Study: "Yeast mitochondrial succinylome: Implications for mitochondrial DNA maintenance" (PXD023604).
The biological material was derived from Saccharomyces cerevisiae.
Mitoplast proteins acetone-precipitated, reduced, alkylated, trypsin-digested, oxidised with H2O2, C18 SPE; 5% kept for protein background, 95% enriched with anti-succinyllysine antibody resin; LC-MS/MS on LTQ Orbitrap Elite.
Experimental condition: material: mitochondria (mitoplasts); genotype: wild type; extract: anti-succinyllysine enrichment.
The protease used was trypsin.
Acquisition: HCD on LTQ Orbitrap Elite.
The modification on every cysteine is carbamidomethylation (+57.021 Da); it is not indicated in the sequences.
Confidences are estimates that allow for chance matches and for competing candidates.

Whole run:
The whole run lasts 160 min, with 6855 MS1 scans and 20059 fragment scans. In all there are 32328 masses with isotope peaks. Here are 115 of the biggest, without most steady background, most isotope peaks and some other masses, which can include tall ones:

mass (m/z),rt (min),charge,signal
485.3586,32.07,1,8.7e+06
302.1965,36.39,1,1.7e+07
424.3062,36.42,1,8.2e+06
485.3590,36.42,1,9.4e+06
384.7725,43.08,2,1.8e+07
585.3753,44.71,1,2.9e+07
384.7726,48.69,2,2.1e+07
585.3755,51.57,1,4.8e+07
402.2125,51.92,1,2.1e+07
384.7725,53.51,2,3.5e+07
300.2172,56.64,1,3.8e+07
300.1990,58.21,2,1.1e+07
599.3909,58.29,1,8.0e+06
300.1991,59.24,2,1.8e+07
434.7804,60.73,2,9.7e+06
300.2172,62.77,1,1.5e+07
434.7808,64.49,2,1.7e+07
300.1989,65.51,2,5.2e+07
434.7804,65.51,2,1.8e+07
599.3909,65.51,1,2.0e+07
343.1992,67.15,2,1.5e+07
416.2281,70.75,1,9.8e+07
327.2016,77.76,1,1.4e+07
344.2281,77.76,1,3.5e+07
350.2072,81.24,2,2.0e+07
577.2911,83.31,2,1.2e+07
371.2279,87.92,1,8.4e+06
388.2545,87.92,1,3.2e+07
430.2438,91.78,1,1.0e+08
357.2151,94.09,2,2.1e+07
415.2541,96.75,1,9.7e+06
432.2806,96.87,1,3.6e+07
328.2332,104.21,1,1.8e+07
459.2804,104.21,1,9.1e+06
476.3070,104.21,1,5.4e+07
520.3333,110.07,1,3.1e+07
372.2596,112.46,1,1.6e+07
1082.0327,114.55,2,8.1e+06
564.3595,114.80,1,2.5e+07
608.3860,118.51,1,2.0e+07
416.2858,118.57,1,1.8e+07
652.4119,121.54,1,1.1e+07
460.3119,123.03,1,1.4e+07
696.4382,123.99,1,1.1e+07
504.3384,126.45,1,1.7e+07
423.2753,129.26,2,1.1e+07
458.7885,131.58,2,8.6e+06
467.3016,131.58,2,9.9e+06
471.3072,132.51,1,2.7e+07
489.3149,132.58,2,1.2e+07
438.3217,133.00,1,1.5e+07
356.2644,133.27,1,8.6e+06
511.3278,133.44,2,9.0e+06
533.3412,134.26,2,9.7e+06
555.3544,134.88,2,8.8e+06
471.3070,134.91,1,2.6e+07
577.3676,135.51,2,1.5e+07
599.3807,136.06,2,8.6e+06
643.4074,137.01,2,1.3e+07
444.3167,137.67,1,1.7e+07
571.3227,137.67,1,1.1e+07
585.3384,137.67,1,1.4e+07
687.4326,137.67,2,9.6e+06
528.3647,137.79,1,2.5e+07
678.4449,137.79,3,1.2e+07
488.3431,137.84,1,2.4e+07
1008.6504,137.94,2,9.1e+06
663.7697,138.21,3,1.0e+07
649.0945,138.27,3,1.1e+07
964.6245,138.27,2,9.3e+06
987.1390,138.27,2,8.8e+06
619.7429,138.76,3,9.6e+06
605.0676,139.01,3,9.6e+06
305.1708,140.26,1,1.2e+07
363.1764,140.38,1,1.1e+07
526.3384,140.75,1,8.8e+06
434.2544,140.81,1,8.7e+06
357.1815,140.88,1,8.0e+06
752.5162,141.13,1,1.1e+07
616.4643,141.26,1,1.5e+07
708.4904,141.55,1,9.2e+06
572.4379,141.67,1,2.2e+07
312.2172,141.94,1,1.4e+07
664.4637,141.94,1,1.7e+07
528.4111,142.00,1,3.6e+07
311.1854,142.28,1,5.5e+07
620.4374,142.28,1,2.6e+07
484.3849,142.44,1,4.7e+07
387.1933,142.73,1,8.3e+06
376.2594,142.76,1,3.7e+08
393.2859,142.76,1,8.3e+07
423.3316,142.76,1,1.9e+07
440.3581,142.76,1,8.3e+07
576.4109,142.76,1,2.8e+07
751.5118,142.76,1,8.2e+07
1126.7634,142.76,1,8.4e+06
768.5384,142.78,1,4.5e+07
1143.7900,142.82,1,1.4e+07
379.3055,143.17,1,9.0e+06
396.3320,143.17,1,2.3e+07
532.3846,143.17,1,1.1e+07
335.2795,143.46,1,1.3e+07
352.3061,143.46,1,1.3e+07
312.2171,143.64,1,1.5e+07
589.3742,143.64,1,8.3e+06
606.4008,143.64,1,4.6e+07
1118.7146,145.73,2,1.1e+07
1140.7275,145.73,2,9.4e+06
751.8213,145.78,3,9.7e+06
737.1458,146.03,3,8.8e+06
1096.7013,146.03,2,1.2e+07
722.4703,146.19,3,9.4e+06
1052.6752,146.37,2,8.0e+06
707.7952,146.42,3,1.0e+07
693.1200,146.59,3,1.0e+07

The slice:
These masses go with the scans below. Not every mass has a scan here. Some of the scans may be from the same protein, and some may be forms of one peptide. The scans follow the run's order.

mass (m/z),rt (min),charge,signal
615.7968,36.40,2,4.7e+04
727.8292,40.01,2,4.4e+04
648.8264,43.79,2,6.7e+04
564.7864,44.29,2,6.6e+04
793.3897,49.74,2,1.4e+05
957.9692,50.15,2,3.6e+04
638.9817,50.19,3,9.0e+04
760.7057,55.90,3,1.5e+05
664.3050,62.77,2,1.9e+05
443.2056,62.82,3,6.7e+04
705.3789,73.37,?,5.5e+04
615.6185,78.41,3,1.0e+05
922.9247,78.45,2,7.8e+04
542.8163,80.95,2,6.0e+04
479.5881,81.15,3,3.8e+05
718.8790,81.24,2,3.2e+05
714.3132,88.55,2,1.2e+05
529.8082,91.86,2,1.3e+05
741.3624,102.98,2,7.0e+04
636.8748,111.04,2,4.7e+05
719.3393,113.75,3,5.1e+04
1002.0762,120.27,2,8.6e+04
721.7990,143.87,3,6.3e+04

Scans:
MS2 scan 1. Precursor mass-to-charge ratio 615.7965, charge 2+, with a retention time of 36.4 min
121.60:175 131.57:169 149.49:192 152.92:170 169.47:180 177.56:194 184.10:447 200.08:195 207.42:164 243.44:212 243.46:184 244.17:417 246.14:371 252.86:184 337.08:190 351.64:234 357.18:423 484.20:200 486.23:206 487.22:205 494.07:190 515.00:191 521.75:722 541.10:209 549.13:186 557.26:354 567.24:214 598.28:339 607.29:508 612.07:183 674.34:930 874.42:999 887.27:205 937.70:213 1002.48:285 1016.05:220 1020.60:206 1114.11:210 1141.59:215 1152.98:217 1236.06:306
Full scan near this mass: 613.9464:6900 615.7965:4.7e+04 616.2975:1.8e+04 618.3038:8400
Putative IDs: {"K[+100.0160]QEAPAEETK": "highly likely"}
From: Dihydrolipoyllysine-residue acetyltransferase component of pyruvate dehydrogenase complex, mitochondrial (LAT1, P12695)
Identified fragments: {"y8": 874.42, "y6": 674.34, "p-NH3 2+": 607.29, "b2": 357.18, "b4": 557.26, "y9": 1002.48, "b3": 486.23}

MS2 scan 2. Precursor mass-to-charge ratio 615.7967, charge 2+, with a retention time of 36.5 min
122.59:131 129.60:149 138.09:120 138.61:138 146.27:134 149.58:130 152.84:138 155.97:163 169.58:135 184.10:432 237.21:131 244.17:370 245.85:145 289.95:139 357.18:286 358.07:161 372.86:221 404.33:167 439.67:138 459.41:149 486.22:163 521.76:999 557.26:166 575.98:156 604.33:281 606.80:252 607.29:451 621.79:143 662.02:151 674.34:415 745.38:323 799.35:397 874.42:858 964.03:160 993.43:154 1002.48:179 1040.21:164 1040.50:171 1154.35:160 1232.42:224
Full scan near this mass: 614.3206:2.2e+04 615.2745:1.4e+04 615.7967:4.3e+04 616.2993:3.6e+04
The same precursor as scan 1 and at about the same time. Recurring here: scan 1's b2, b3, b4, y6, y8 and y9.
Putative IDs: {"K[+100.0160]QEAPAEETK": "highly likely"}
From: Dihydrolipoyllysine-residue acetyltransferase component of pyruvate dehydrogenase complex, mitochondrial (LAT1, P12695)
Identified fragments: {"y8": 874.42, "p-NH3 2+": 607.29, "y6": 674.34, "y7": 745.38, "b2": 357.18, "p-H2O 2+": 606.80, "y9": 1002.48, "b4": 557.26, "b3": 486.22}

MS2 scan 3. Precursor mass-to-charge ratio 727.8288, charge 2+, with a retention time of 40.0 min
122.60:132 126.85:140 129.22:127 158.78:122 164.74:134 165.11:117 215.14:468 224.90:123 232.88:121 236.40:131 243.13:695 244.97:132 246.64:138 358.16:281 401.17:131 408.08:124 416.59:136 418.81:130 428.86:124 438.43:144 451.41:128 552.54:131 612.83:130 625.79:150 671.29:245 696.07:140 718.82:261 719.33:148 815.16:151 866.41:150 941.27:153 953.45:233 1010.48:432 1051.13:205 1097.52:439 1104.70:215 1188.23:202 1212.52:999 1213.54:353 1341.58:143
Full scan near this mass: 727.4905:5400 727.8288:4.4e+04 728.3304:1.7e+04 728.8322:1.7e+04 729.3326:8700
Putative IDs: {"LEDSGSDSKTSTK[+100.0160]": "highly likely", "LEDSGSDSK[+100.0160]TSTK": "less likely"}
Too few site-determining ions to place the modification firmly.
From: Dihydrolipoyllysine-residue acetyltransferase component of pyruvate dehydrogenase complex, mitochondrial (LAT1, P12695)
Identified fragments, taking the likeliest candidate: {"y11": 1212.52, "b2": 243.13, "a2": 215.14, "y10": 1097.52, "y9": 1010.48, "b3": 358.16, "p-H2O 2+": 718.82, "y12 2+": 671.29, "y8": 953.45, "y7": 866.41, "y12": 1341.58}

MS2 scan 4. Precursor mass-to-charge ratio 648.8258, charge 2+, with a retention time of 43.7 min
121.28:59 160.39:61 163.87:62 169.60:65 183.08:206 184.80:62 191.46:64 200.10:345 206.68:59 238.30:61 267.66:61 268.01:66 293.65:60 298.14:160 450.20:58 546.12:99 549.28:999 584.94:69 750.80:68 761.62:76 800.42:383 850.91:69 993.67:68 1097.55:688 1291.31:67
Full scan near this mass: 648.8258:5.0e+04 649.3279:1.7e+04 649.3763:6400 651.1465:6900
Putative IDs: {"AQPAEPQAEK[+100.0160]K": "about even", "AQPAEPQAEKK[+100.0160]": "less likely"}
Too few site-determining ions to place the modification firmly.
From: Dihydrolipoyllysine-residue acetyltransferase component of pyruvate dehydrogenase complex, mitochondrial (LAT1, P12695), if the peptide is right
Identified fragments, taking the likeliest candidate: {"y9 2+": 549.28, "y9": 1097.55, "y6": 800.42, "b2": 200.10, "b2-NH3": 183.08, "int. PAE": 298.14}

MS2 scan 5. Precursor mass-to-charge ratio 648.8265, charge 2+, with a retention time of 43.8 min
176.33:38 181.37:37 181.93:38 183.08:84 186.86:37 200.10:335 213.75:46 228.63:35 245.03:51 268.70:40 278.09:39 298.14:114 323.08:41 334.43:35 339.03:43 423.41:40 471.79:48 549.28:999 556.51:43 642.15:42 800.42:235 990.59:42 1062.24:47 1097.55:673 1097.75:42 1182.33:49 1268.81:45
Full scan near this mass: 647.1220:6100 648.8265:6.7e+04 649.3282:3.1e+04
Putative IDs: {"AQPAEPQAEK[+100.0160]K": "less likely", "AQPAEPQAEKK[+100.0160]": "less likely"}
Too few site-determining ions to place the modification firmly.
From: Dihydrolipoyllysine-residue acetyltransferase component of pyruvate dehydrogenase complex, mitochondrial (LAT1, P12695), if the peptide is right
Identified fragments, taking the likeliest candidate: {"y9 2+": 549.28, "y9": 1097.55, "b2": 200.10, "y6": 800.42, "int. PAE": 298.14, "b2-NH3": 183.08}

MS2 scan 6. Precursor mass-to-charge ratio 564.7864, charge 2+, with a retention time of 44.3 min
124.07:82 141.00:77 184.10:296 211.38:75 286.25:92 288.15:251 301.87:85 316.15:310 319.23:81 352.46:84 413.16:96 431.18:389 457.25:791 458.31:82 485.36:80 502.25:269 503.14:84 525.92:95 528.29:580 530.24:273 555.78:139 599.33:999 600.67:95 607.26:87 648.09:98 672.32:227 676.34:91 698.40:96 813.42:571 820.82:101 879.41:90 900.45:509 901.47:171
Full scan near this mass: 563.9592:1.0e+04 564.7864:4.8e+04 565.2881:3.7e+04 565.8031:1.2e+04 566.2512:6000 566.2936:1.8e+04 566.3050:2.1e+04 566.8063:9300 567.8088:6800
Putative IDs: {"K[+100.0160]SDVAAPQGR": "almost certain"}
From: Dihydrolipoyllysine-residue acetyltransferase component of pyruvate dehydrogenase complex, mitochondrial (LAT1, P12695)
Identified fragments: {"y6": 599.33, "y4": 457.25, "y5": 528.29, "y8": 813.42, "y9": 900.45, "b3": 431.18, "b2": 316.15, "b4": 530.24, "a4": 502.25, "a2": 288.15, "b6": 672.32, "p-H2O 2+": 555.78, "y7": 698.40, "b3-H2O": 413.16}

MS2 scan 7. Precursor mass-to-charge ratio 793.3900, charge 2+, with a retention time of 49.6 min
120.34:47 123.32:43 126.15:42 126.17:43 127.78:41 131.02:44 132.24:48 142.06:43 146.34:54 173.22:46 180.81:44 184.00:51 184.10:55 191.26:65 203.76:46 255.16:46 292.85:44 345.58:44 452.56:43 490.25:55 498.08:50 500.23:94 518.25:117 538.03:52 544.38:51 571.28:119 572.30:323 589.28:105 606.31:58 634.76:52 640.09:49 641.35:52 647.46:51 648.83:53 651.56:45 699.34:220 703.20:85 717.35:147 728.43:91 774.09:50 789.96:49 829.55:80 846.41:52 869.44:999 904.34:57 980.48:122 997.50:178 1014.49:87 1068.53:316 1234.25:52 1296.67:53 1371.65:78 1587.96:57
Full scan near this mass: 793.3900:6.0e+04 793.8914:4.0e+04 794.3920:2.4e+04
Putative IDs: {"TSTK[+100.0160]AQPAEPQAEK": "highly likely"}
From: Dihydrolipoyllysine-residue acetyltransferase component of pyruvate dehydrogenase complex, mitochondrial (LAT1, P12695)
Identified fragments: {"y8": 869.44, "y5": 572.30, "y10": 1068.53, "y12 2+": 699.34, "y9": 997.50, "b6": 717.35, "y9-NH3": 980.48, "b5-H2O": 571.28, "b4": 518.25, "b5": 589.28, "b4-H2O": 500.23, "b9": 1014.49, "y9-H2O 2+": 490.25, "y11 2+": 648.83}

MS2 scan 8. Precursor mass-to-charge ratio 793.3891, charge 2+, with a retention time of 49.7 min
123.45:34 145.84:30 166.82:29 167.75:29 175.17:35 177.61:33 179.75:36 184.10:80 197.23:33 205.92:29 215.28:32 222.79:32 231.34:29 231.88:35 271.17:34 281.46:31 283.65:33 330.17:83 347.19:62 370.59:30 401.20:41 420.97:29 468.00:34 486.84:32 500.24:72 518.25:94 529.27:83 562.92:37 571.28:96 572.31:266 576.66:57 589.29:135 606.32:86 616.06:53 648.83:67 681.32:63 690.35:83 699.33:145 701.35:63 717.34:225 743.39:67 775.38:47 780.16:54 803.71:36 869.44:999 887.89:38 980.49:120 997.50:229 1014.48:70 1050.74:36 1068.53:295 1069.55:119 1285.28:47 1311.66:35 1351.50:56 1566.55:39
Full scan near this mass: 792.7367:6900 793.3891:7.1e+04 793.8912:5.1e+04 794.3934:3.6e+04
Same precursor as scan 7 and at about the same time. Shared peaks include scan 7's b5, b6, b9, y5, y8, y9, y10 and y11 2+.
Putative IDs: {"TSTK[+100.0160]AQPAEPQAEK": "almost certain"}
From: Dihydrolipoyllysine-residue acetyltransferase component of pyruvate dehydrogenase complex, mitochondrial (LAT1, P12695)
Identified fragments: {"y8": 869.44, "y10": 1068.53, "y5": 572.31, "y9": 997.50, "b6": 717.34, "b6-H2O": 699.33, "b5": 589.29, "y9-NH3": 980.49, "b5-H2O": 571.28, "b4": 518.25, "y12-H2O 2+": 690.35, "y3-NH3": 330.17, "b4-H2O": 500.24, "b9": 1014.48, "y11 2+": 648.83, "y6": 701.35, "y3": 347.19, "int. TK[+100.0160]A": 401.20}

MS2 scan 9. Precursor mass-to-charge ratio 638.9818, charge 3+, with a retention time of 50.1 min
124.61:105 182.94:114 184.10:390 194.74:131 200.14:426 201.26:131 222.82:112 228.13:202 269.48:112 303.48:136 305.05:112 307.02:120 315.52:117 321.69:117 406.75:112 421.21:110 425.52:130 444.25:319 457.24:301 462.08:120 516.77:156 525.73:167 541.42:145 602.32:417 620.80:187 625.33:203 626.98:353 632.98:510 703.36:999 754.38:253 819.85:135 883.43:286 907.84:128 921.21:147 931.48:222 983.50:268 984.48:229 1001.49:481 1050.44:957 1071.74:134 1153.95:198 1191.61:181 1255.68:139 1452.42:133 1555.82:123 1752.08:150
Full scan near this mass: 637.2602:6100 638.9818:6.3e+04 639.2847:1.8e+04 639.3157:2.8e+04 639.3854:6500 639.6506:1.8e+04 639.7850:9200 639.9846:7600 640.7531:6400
Putative IDs: {"KQEAPAEETK[+100.0160]TSAPEAK": "almost certain"}
From: Dihydrolipoyllysine-residue acetyltransferase component of pyruvate dehydrogenase complex, mitochondrial (LAT1, P12695)
Identified fragments: {"y7": 703.36, "p-H2O 3+": 632.98, "y2-H2O": 200.14, "y6": 602.32, "y4": 444.25, "b4": 457.24, "b8": 883.43, "b7": 754.38, "b9": 984.48, "y8": 931.48, "b6": 625.33, "y9 2+": 516.77}

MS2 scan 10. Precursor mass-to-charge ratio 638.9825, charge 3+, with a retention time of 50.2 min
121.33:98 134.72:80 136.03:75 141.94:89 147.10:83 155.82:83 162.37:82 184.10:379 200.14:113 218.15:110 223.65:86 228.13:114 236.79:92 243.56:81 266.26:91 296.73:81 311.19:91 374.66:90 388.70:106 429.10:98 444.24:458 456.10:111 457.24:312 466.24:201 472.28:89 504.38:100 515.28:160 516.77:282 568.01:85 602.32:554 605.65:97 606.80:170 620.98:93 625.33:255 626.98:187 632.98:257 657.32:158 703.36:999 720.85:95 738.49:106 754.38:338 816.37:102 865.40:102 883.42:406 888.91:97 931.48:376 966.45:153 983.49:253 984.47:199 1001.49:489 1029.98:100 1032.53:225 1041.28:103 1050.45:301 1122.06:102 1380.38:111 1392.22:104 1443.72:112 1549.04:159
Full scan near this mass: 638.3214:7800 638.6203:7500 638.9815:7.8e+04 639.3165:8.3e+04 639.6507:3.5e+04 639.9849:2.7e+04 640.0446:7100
Same precursor as scan 9 and at about the same time. The peaks in common include scan 9's b7, b8, b9, y4, y6, y7, y8 and y9 2+.
Putative IDs: {"KQEAPAEETK[+100.0160]TSAPEAK": "almost certain"}
From: Dihydrolipoyllysine-residue acetyltransferase component of pyruvate dehydrogenase complex, mitochondrial (LAT1, P12695)
Identified fragments: {"y7": 703.36, "y6": 602.32, "y4": 444.24, "b8": 883.42, "y8": 931.48, "b7": 754.38, "b4": 457.24, "y9 2+": 516.77, "p-H2O 3+": 632.98, "b6": 625.33, "y9": 1032.53, "y8 2+": 466.24, "b9": 984.47, "b10 2+": 606.80, "y5": 515.28, "b11 2+": 657.32, "b9-H2O": 966.45, "y2-H2O": 200.14, "y2": 218.15, "b8-H2O": 865.40, "y13-H2O 2+": 720.85}

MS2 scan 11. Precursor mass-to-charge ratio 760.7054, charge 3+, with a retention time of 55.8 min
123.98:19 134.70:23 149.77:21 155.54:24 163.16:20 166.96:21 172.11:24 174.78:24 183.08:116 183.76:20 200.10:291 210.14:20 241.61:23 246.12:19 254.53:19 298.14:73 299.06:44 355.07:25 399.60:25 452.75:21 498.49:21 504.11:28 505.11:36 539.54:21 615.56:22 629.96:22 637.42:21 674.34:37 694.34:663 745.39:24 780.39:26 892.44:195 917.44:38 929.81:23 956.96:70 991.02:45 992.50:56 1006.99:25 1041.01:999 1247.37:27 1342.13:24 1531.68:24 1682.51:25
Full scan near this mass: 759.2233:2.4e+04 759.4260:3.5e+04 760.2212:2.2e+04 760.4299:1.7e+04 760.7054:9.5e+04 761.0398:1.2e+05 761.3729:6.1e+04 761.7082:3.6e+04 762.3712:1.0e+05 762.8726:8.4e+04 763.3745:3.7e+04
Putative IDs: {"AQPAEPQAEKK[+100.0160]QEAPAEETK": "less likely", "AQPAEPQAEK[+100.0160]KQEAPAEETK": "less likely", "AQPAEPQAEKKQEAPAEETK[+100.0160]": "less likely"}
Too few site-determining ions to place the modification firmly.
From: Dihydrolipoyllysine-residue acetyltransferase component of pyruvate dehydrogenase complex, mitochondrial (LAT1, P12695)
Identified fragments, taking the likeliest candidate: {"y18 2+": 1041.01, "y18 3+": 694.34, "b2": 200.10, "y15 2+": 892.44, "b2-NH3": 183.08, "int. PAE": 298.14, "y16 2+": 956.96, "y6": 674.34, "a2": 172.11}

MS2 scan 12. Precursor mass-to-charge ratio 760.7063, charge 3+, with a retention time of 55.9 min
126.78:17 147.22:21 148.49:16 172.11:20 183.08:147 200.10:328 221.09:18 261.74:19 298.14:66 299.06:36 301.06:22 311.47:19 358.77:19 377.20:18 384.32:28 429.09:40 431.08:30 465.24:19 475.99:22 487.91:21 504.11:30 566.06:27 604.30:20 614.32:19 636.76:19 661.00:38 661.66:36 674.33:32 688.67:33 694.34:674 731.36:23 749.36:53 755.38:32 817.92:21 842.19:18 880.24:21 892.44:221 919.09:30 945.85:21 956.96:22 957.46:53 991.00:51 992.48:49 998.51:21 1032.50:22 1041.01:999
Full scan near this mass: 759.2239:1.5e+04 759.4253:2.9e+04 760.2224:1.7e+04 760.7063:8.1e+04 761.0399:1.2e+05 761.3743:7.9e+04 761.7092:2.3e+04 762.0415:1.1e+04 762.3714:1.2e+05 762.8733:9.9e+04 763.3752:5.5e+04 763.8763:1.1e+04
Putative IDs: {"AQPAEPQAEKK[+100.0160]QEAPAEETK": "about even", "AQPAEPQAEK[+100.0160]KQEAPAEETK": "about even"}
Too few site-determining ions to place the modification firmly.
From: Dihydrolipoyllysine-residue acetyltransferase component of pyruvate dehydrogenase complex, mitochondrial (LAT1, P12695)
Identified fragments, taking the likeliest candidate: {"y18 2+": 1041.01, "y18 3+": 694.34, "b2": 200.10, "y15 2+": 892.44, "b2-NH3": 183.08, "int. PAE": 298.14, "y17 2+": 992.48, "y6": 674.33, "b10-H2O": 1032.50, "y16 2+": 956.96, "a2": 172.11, "int. EKK[+100.0160]Q": 614.32, "y3": 377.20}

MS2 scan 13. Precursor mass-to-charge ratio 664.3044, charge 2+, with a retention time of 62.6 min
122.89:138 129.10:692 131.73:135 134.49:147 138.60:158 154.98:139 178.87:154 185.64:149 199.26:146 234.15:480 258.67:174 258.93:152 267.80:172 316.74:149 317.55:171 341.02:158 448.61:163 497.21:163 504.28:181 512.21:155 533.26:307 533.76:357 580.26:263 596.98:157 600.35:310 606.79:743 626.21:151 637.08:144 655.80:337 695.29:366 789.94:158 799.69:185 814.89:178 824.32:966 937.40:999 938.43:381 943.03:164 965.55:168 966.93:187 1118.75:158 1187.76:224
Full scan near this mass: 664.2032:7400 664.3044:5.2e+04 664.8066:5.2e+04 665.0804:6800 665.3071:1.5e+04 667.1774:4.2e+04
Putative IDs: {"DFKLEDSGSDSK": "almost certain"}
From: Dihydrolipoyllysine-residue acetyltransferase component of pyruvate dehydrogenase complex, mitochondrial (LAT1, P12695)
Identified fragments: {"y9": 937.40, "y8": 824.32, "y11 2+": 606.79, "y1-H2O": 129.10, "y2": 234.15, "y7": 695.29, "y10 2+ isotope": 533.76, "p-NH3 2+": 655.80, "y10 2+": 533.26, "y6": 580.26, "b4": 504.28}

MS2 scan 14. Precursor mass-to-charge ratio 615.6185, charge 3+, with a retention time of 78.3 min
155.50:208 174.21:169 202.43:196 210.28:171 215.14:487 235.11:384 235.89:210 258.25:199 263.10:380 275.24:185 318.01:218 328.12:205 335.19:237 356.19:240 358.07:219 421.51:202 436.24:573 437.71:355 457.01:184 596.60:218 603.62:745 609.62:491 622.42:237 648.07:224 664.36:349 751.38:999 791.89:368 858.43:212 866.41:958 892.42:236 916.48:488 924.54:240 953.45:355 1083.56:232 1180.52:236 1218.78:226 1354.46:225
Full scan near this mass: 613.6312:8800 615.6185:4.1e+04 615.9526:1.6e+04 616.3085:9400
Putative IDs: {"DFKLEDSGSDSK[+100.0160]TSTK": "highly likely"}
From: Dihydrolipoyllysine-residue acetyltransferase component of pyruvate dehydrogenase complex, mitochondrial (LAT1, P12695)
Identified fragments: {"y6": 751.38, "y7": 866.41, "y4": 436.24, "p-H2O 3+": 609.62, "a2": 235.11, "b2": 263.10, "y14 2+": 791.89, "y8": 953.45, "b8-H2O 2+": 437.71, "y5": 664.36, "y3": 335.19, "b8": 892.42}

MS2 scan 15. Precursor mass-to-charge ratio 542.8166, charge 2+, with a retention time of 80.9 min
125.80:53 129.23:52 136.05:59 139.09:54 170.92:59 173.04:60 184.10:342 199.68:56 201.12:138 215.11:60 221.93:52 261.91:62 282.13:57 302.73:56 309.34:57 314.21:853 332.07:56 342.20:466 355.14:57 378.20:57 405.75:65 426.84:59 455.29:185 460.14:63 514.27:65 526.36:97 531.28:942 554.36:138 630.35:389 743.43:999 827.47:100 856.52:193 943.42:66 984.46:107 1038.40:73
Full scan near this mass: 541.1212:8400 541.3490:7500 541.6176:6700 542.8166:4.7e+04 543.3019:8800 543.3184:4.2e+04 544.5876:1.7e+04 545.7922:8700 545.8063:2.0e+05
Putative IDs: {"K[+100.0160]ILVPEGTK": "highly likely"}
From: Dihydrolipoyllysine-residue acetyltransferase component of pyruvate dehydrogenase complex, mitochondrial (LAT1, P12695)
Identified fragments: {"y7": 743.43, "y5": 531.28, "a2": 314.21, "b2": 342.20, "y6": 630.35, "y8": 856.52, "b3": 455.29, "b4": 554.36, "a1": 201.12, "a4": 526.36}

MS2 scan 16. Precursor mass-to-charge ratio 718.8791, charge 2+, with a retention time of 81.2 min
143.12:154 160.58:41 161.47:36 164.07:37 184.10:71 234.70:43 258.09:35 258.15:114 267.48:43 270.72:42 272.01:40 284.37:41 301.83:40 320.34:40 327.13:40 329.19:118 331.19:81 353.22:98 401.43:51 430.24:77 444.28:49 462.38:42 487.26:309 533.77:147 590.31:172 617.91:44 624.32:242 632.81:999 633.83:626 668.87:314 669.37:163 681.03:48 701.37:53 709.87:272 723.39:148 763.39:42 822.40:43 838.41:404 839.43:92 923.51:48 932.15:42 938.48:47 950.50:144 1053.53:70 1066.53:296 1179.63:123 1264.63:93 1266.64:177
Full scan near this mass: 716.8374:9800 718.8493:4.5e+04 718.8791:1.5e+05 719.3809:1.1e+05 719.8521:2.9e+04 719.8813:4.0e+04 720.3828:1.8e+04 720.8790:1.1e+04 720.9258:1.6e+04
Putative IDs: {"GISLK[+100.0160]DVHGTGPR": "almost certain"}
From: Dihydrolipoyllysine-residue acetyltransferase component of pyruvate dehydrogenase complex, mitochondrial (LAT1, P12695)
Identified fragments: {"y11 2+": 633.83, "y8": 838.41, "y5": 487.26, "y9": 1066.53, "p-H2O 2+": 709.87, "y6": 624.32, "y11": 1266.64, "y10 2+": 590.31, "a2": 143.12, "y7": 723.39, "y9 2+": 533.77, "b8": 950.50, "y10": 1179.63, "y3": 329.19, "b3": 258.15, "b4-H2O": 353.22, "y4": 430.24}

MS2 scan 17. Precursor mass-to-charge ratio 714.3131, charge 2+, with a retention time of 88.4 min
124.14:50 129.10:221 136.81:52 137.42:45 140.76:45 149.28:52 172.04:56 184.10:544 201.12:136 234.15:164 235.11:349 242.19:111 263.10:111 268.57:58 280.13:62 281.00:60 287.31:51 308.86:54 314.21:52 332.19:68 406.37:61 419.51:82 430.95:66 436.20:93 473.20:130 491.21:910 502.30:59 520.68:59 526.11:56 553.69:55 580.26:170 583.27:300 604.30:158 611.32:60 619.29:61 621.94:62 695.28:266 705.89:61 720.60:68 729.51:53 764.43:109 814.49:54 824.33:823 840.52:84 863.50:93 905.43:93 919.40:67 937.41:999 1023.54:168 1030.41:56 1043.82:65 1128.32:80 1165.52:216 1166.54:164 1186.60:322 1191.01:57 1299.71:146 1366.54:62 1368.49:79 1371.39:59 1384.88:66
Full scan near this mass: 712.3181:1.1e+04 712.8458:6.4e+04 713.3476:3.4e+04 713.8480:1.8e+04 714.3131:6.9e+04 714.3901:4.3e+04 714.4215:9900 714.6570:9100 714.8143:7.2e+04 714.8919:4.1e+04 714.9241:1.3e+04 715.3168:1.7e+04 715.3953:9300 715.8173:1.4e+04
Against scan 13, the neutral mass is about 100.02 Da heavier. Shared peaks include that scan's y2, y6, y7, y8 and y9. Moved by the same mass, divided by the ion's charge: scan 13's b4 to 604.30, y10 2+ to 583.27.
Putative IDs: {"DFK[+100.0160]LEDSGSDSK": "almost certain"}
From: Dihydrolipoyllysine-residue acetyltransferase component of pyruvate dehydrogenase complex, mitochondrial (LAT1, P12695)
Identified fragments: {"y9": 937.41, "b3": 491.21, "y8": 824.33, "a2": 235.11, "y10 2+": 583.27, "y7": 695.28, "y1-H2O": 129.10, "y10": 1165.52, "y6": 580.26, "y2": 234.15, "b4": 604.30, "b3-H2O": 473.20, "b2": 263.10, "y9-H2O": 919.40}
Likely co-fragmented peptide: KLYCVYVAVGQK (2+, m/z 714.39): b2 242.19, y3 332.19, y5 502.30, y7 764.43, y8 863.50, y10 1186.60

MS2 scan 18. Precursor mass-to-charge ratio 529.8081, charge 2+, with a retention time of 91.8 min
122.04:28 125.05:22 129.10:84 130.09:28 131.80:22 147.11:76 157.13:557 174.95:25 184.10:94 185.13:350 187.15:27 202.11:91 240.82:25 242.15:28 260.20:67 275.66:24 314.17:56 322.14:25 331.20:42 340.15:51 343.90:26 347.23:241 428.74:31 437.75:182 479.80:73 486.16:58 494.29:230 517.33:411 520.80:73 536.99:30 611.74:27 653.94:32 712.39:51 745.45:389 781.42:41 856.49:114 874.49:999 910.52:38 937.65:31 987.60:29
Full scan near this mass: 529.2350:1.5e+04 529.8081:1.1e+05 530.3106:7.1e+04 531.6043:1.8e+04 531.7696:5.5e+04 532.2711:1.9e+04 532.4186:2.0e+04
Putative IDs: {"ALEK[+100.0160]GISLK": "highly likely"}
From: Dihydrolipoyllysine-residue acetyltransferase component of pyruvate dehydrogenase complex, mitochondrial (LAT1, P12695)
Identified fragments: {"y7": 874.49, "a2": 157.13, "y5": 517.33, "y6": 745.45, "b2": 185.13, "y3": 347.23, "y8 2+": 494.29, "y7 2+": 437.75, "y1-H2O": 129.10, "y1": 147.11, "p-H2O 2+": 520.80, "y2": 260.20, "b3": 314.17, "b6": 712.39, "y7-H2O 2+": 428.74, "y1-NH3": 130.09}

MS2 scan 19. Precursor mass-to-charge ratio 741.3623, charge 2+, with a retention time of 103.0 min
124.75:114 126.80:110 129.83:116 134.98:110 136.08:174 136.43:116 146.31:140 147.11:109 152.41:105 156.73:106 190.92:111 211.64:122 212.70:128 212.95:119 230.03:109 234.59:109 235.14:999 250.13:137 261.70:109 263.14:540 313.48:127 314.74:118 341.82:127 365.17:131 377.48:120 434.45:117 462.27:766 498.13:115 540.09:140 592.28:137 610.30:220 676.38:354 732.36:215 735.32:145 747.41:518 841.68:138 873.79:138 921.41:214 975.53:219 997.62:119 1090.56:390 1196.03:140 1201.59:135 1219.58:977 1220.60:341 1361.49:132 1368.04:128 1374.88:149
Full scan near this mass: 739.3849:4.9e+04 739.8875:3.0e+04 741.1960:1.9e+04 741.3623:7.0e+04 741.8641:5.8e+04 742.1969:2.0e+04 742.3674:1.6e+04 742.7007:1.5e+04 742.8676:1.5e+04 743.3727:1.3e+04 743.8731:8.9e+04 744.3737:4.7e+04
Putative IDs: {"YVEDK[+100.0160]ADVPAFK": "highly likely"}
From: Dihydrolipoyllysine-residue acetyltransferase component of pyruvate dehydrogenase complex, mitochondrial (LAT1, P12695)
Identified fragments: {"a2": 235.14, "y10": 1219.58, "y4": 462.27, "b2": 263.14, "y7": 747.41, "y9": 1090.56, "y6": 676.38, "y10 2+": 610.30, "y8": 975.53, "p-H2O 2+": 732.36, "immonium Y": 136.08, "b5": 735.32, "y10-H2O": 1201.59, "y1": 147.11}

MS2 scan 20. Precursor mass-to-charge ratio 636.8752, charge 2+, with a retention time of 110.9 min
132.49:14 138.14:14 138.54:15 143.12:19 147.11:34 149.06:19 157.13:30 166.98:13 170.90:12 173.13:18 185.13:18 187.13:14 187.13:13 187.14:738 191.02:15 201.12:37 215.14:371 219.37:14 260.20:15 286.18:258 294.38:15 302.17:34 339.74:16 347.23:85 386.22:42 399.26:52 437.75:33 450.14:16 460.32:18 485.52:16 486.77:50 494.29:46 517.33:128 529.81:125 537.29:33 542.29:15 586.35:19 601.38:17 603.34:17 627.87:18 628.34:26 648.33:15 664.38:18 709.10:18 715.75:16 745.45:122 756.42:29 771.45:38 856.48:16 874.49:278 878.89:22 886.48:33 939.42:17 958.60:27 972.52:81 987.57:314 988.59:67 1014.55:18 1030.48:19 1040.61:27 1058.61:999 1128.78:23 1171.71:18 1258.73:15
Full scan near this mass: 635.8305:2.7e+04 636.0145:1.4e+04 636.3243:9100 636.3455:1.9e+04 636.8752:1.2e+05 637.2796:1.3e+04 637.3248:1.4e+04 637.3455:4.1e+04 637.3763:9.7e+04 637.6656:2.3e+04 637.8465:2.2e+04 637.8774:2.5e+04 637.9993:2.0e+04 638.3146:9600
Against scan 18, this peptide measures about 214.13 Da heavier. The peaks in common include that scan's y1, y2, y3, y5, y6, y7, y7 2+ and y8 2+. Moved by the same mass: that scan's b2 to 399.26 (b4 here).
Putative IDs: {"TIALEK[+100.0160]GISLK": "almost certain"}
From: Dihydrolipoyllysine-residue acetyltransferase component of pyruvate dehydrogenase complex, mitochondrial (LAT1, P12695)
Identified fragments: {"y9": 1058.61, "a2": 187.14, "b2": 215.14, "y8": 987.57, "y7": 874.49, "b3": 286.18, "y5": 517.33, "y9 2+": 529.81, "y6": 745.45, "y3": 347.23, "b4": 399.26, "y8 2+": 494.29, "int. IS": 201.12, "y1": 147.11, "y7 2+": 437.75, "int. IA-CO": 157.13, "b6": 756.42, "y9-H2O": 1040.61, "y10 2+": 586.35, "p-H2O 2+": 627.87, "int. IS-CO": 173.13, "int. IA": 185.13, "y10": 1171.71, "y4": 460.32, "y7-H2O": 856.48, "y2": 260.20, "int. ALEK[+100.0160]": 542.29}

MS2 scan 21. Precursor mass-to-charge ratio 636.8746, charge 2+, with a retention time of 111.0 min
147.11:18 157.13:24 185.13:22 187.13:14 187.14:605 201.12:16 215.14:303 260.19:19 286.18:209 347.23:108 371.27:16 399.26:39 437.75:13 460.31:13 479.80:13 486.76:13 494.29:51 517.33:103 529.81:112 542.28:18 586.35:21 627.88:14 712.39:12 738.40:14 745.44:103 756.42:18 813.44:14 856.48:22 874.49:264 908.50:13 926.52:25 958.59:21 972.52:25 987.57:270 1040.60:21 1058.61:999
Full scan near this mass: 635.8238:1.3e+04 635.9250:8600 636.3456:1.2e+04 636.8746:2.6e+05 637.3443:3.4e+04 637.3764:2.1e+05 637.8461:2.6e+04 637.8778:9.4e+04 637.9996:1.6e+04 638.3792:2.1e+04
Same precursor as scan 20 and at about the same time. Shared peaks include that scan's y6, y7, y7 2+, y8, y8 2+, y9, y9 2+ and y10 2+.
Putative IDs: {"TIALEK[+100.0160]GISLK": "almost certain"}
From: Dihydrolipoyllysine-residue acetyltransferase component of pyruvate dehydrogenase complex, mitochondrial (LAT1, P12695)
Identified fragments: {"y9": 1058.61, "a2": 187.14, "b2": 215.14, "y8": 987.57, "y7": 874.49, "b3": 286.18, "y9 2+": 529.81, "y3": 347.23, "y5": 517.33, "y6": 745.44, "y8 2+": 494.29, "b4": 399.26, "b8": 926.52, "int. IA-CO": 157.13, "int. IA": 185.13, "y7-H2O": 856.48, "y10 2+": 586.35, "y9-H2O": 1040.60, "y2": 260.19, "int. ALEK[+100.0160]": 542.28, "b6": 756.42, "y1": 147.11, "int. IS": 201.12, "a4": 371.27, "b6-H2O": 738.40, "b7": 813.44, "y7 2+": 437.75, "y4": 460.31}

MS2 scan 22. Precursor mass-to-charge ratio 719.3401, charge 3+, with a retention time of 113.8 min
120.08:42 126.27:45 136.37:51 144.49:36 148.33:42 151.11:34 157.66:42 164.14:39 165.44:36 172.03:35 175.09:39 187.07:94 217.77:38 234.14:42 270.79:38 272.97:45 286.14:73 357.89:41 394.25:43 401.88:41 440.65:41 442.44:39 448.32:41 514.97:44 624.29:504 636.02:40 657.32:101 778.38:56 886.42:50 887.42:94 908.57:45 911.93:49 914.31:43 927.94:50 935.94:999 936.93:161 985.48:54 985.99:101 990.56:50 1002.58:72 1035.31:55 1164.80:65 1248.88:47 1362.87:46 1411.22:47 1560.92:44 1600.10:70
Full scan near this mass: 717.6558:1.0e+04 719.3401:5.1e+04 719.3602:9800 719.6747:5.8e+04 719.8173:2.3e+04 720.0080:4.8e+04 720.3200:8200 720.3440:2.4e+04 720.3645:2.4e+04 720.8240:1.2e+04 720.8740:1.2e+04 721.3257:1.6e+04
Putative IDs: {"ADVPAFKDFKLEDSGSDSK[+100.0160]": "more likely than not", "ADVPAFK[+100.0160]DFKLEDSGSDSK": "less likely", "ADVPAFKDFK[+100.0160]LEDSGSDSK": "less likely"}
Too few site-determining ions to place the modification firmly.
From: Dihydrolipoyllysine-residue acetyltransferase component of pyruvate dehydrogenase complex, mitochondrial (LAT1, P12695)
Identified fragments, taking the likeliest candidate: {"y16 2+": 935.94, "y16 3+": 624.29, "y17 3+": 657.32, "y17 2+ isotope": 985.99, "y15 2+": 887.42, "b2": 187.07, "b3": 286.14, "y13 2+": 778.38, "y17 2+": 985.48, "b17 2+": 911.93, "immonium F": 120.08}

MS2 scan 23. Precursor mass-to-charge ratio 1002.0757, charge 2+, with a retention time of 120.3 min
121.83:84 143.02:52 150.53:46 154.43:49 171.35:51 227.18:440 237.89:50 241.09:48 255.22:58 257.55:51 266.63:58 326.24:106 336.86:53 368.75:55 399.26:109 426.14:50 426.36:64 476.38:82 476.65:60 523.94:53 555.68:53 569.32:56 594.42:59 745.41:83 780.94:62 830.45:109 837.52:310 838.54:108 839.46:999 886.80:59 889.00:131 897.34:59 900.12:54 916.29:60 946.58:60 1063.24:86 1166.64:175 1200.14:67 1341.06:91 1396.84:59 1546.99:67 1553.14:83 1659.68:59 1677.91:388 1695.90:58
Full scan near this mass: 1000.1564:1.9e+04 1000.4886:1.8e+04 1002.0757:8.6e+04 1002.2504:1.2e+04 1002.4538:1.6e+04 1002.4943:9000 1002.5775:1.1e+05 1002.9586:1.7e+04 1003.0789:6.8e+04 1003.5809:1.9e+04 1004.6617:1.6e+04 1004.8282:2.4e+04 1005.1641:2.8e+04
Putative IDs: {"ILVPEGTK[+100.0160]DIPVNKPIAV": "about even"}
From: Dihydrolipoyllysine-residue acetyltransferase component of pyruvate dehydrogenase complex, mitochondrial (LAT1, P12695), if the peptide is right
Identified fragments: {"y15 2+": 839.46, "b2": 227.18, "y15": 1677.91, "y8": 837.52, "b10": 1166.64, "y16 2+": 889.00, "y4": 399.26, "y15-H2O 2+": 830.45, "b3": 326.24}

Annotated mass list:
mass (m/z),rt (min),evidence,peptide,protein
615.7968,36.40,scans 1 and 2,K[+100.0160]QEAPAEETK,LAT1
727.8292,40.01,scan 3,LEDSGSDSKTSTK[+100.0160] (site uncertain),LAT1
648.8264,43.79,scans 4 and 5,AQPAEPQAEK[+100.0160]K (only a guess),"LAT1, if the peptide is right"
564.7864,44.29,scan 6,K[+100.0160]SDVAAPQGR,LAT1
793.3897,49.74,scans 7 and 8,TSTK[+100.0160]AQPAEPQAEK,LAT1
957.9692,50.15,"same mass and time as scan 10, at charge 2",KQEAPAEETK[+100.0160]TSAPEAK,LAT1
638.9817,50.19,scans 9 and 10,KQEAPAEETK[+100.0160]TSAPEAK,LAT1
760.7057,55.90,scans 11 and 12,AQPAEPQAEKK[+100.0160]QEAPAEETK (site uncertain),LAT1
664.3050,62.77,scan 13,DFKLEDSGSDSK,LAT1
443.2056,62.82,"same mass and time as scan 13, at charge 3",DFKLEDSGSDSK,LAT1
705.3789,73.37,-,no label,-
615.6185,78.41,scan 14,DFKLEDSGSDSK[+100.0160]TSTK,LAT1
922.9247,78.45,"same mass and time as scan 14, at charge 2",DFKLEDSGSDSK[+100.0160]TSTK,LAT1
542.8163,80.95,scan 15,K[+100.0160]ILVPEGTK,LAT1
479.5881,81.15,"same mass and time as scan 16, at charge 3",GISLK[+100.0160]DVHGTGPR,LAT1
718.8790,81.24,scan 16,GISLK[+100.0160]DVHGTGPR,LAT1
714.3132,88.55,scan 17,DFK[+100.0160]LEDSGSDSK,LAT1
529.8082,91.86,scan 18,ALEK[+100.0160]GISLK,LAT1
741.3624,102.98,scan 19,YVEDK[+100.0160]ADVPAFK,LAT1
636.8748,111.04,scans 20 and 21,TIALEK[+100.0160]GISLK,LAT1
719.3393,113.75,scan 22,ADVPAFKDFKLEDSGSDSK[+100.0160] (site uncertain),LAT1
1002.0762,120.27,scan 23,ILVPEGTK[+100.0160]DIPVNKPIAV (only a guess),"LAT1, if the peptide is right"
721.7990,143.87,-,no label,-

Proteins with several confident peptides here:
- Scans 1, 2, 3, 6, 7, 8, 9, 10, 11, 12, 13, 14, 15, 16, 17, 18, 19, 20, 21 and 22: 14 peptides of Dihydrolipoyllysine-residue acetyltransferase component of pyruvate dehydrogenase complex, mitochondrial (LAT1, P12695). These scans cover residues 90-98, 109-173 and 182-200 of its 482 residues. Scans 4, 5 and 23 may belong here too.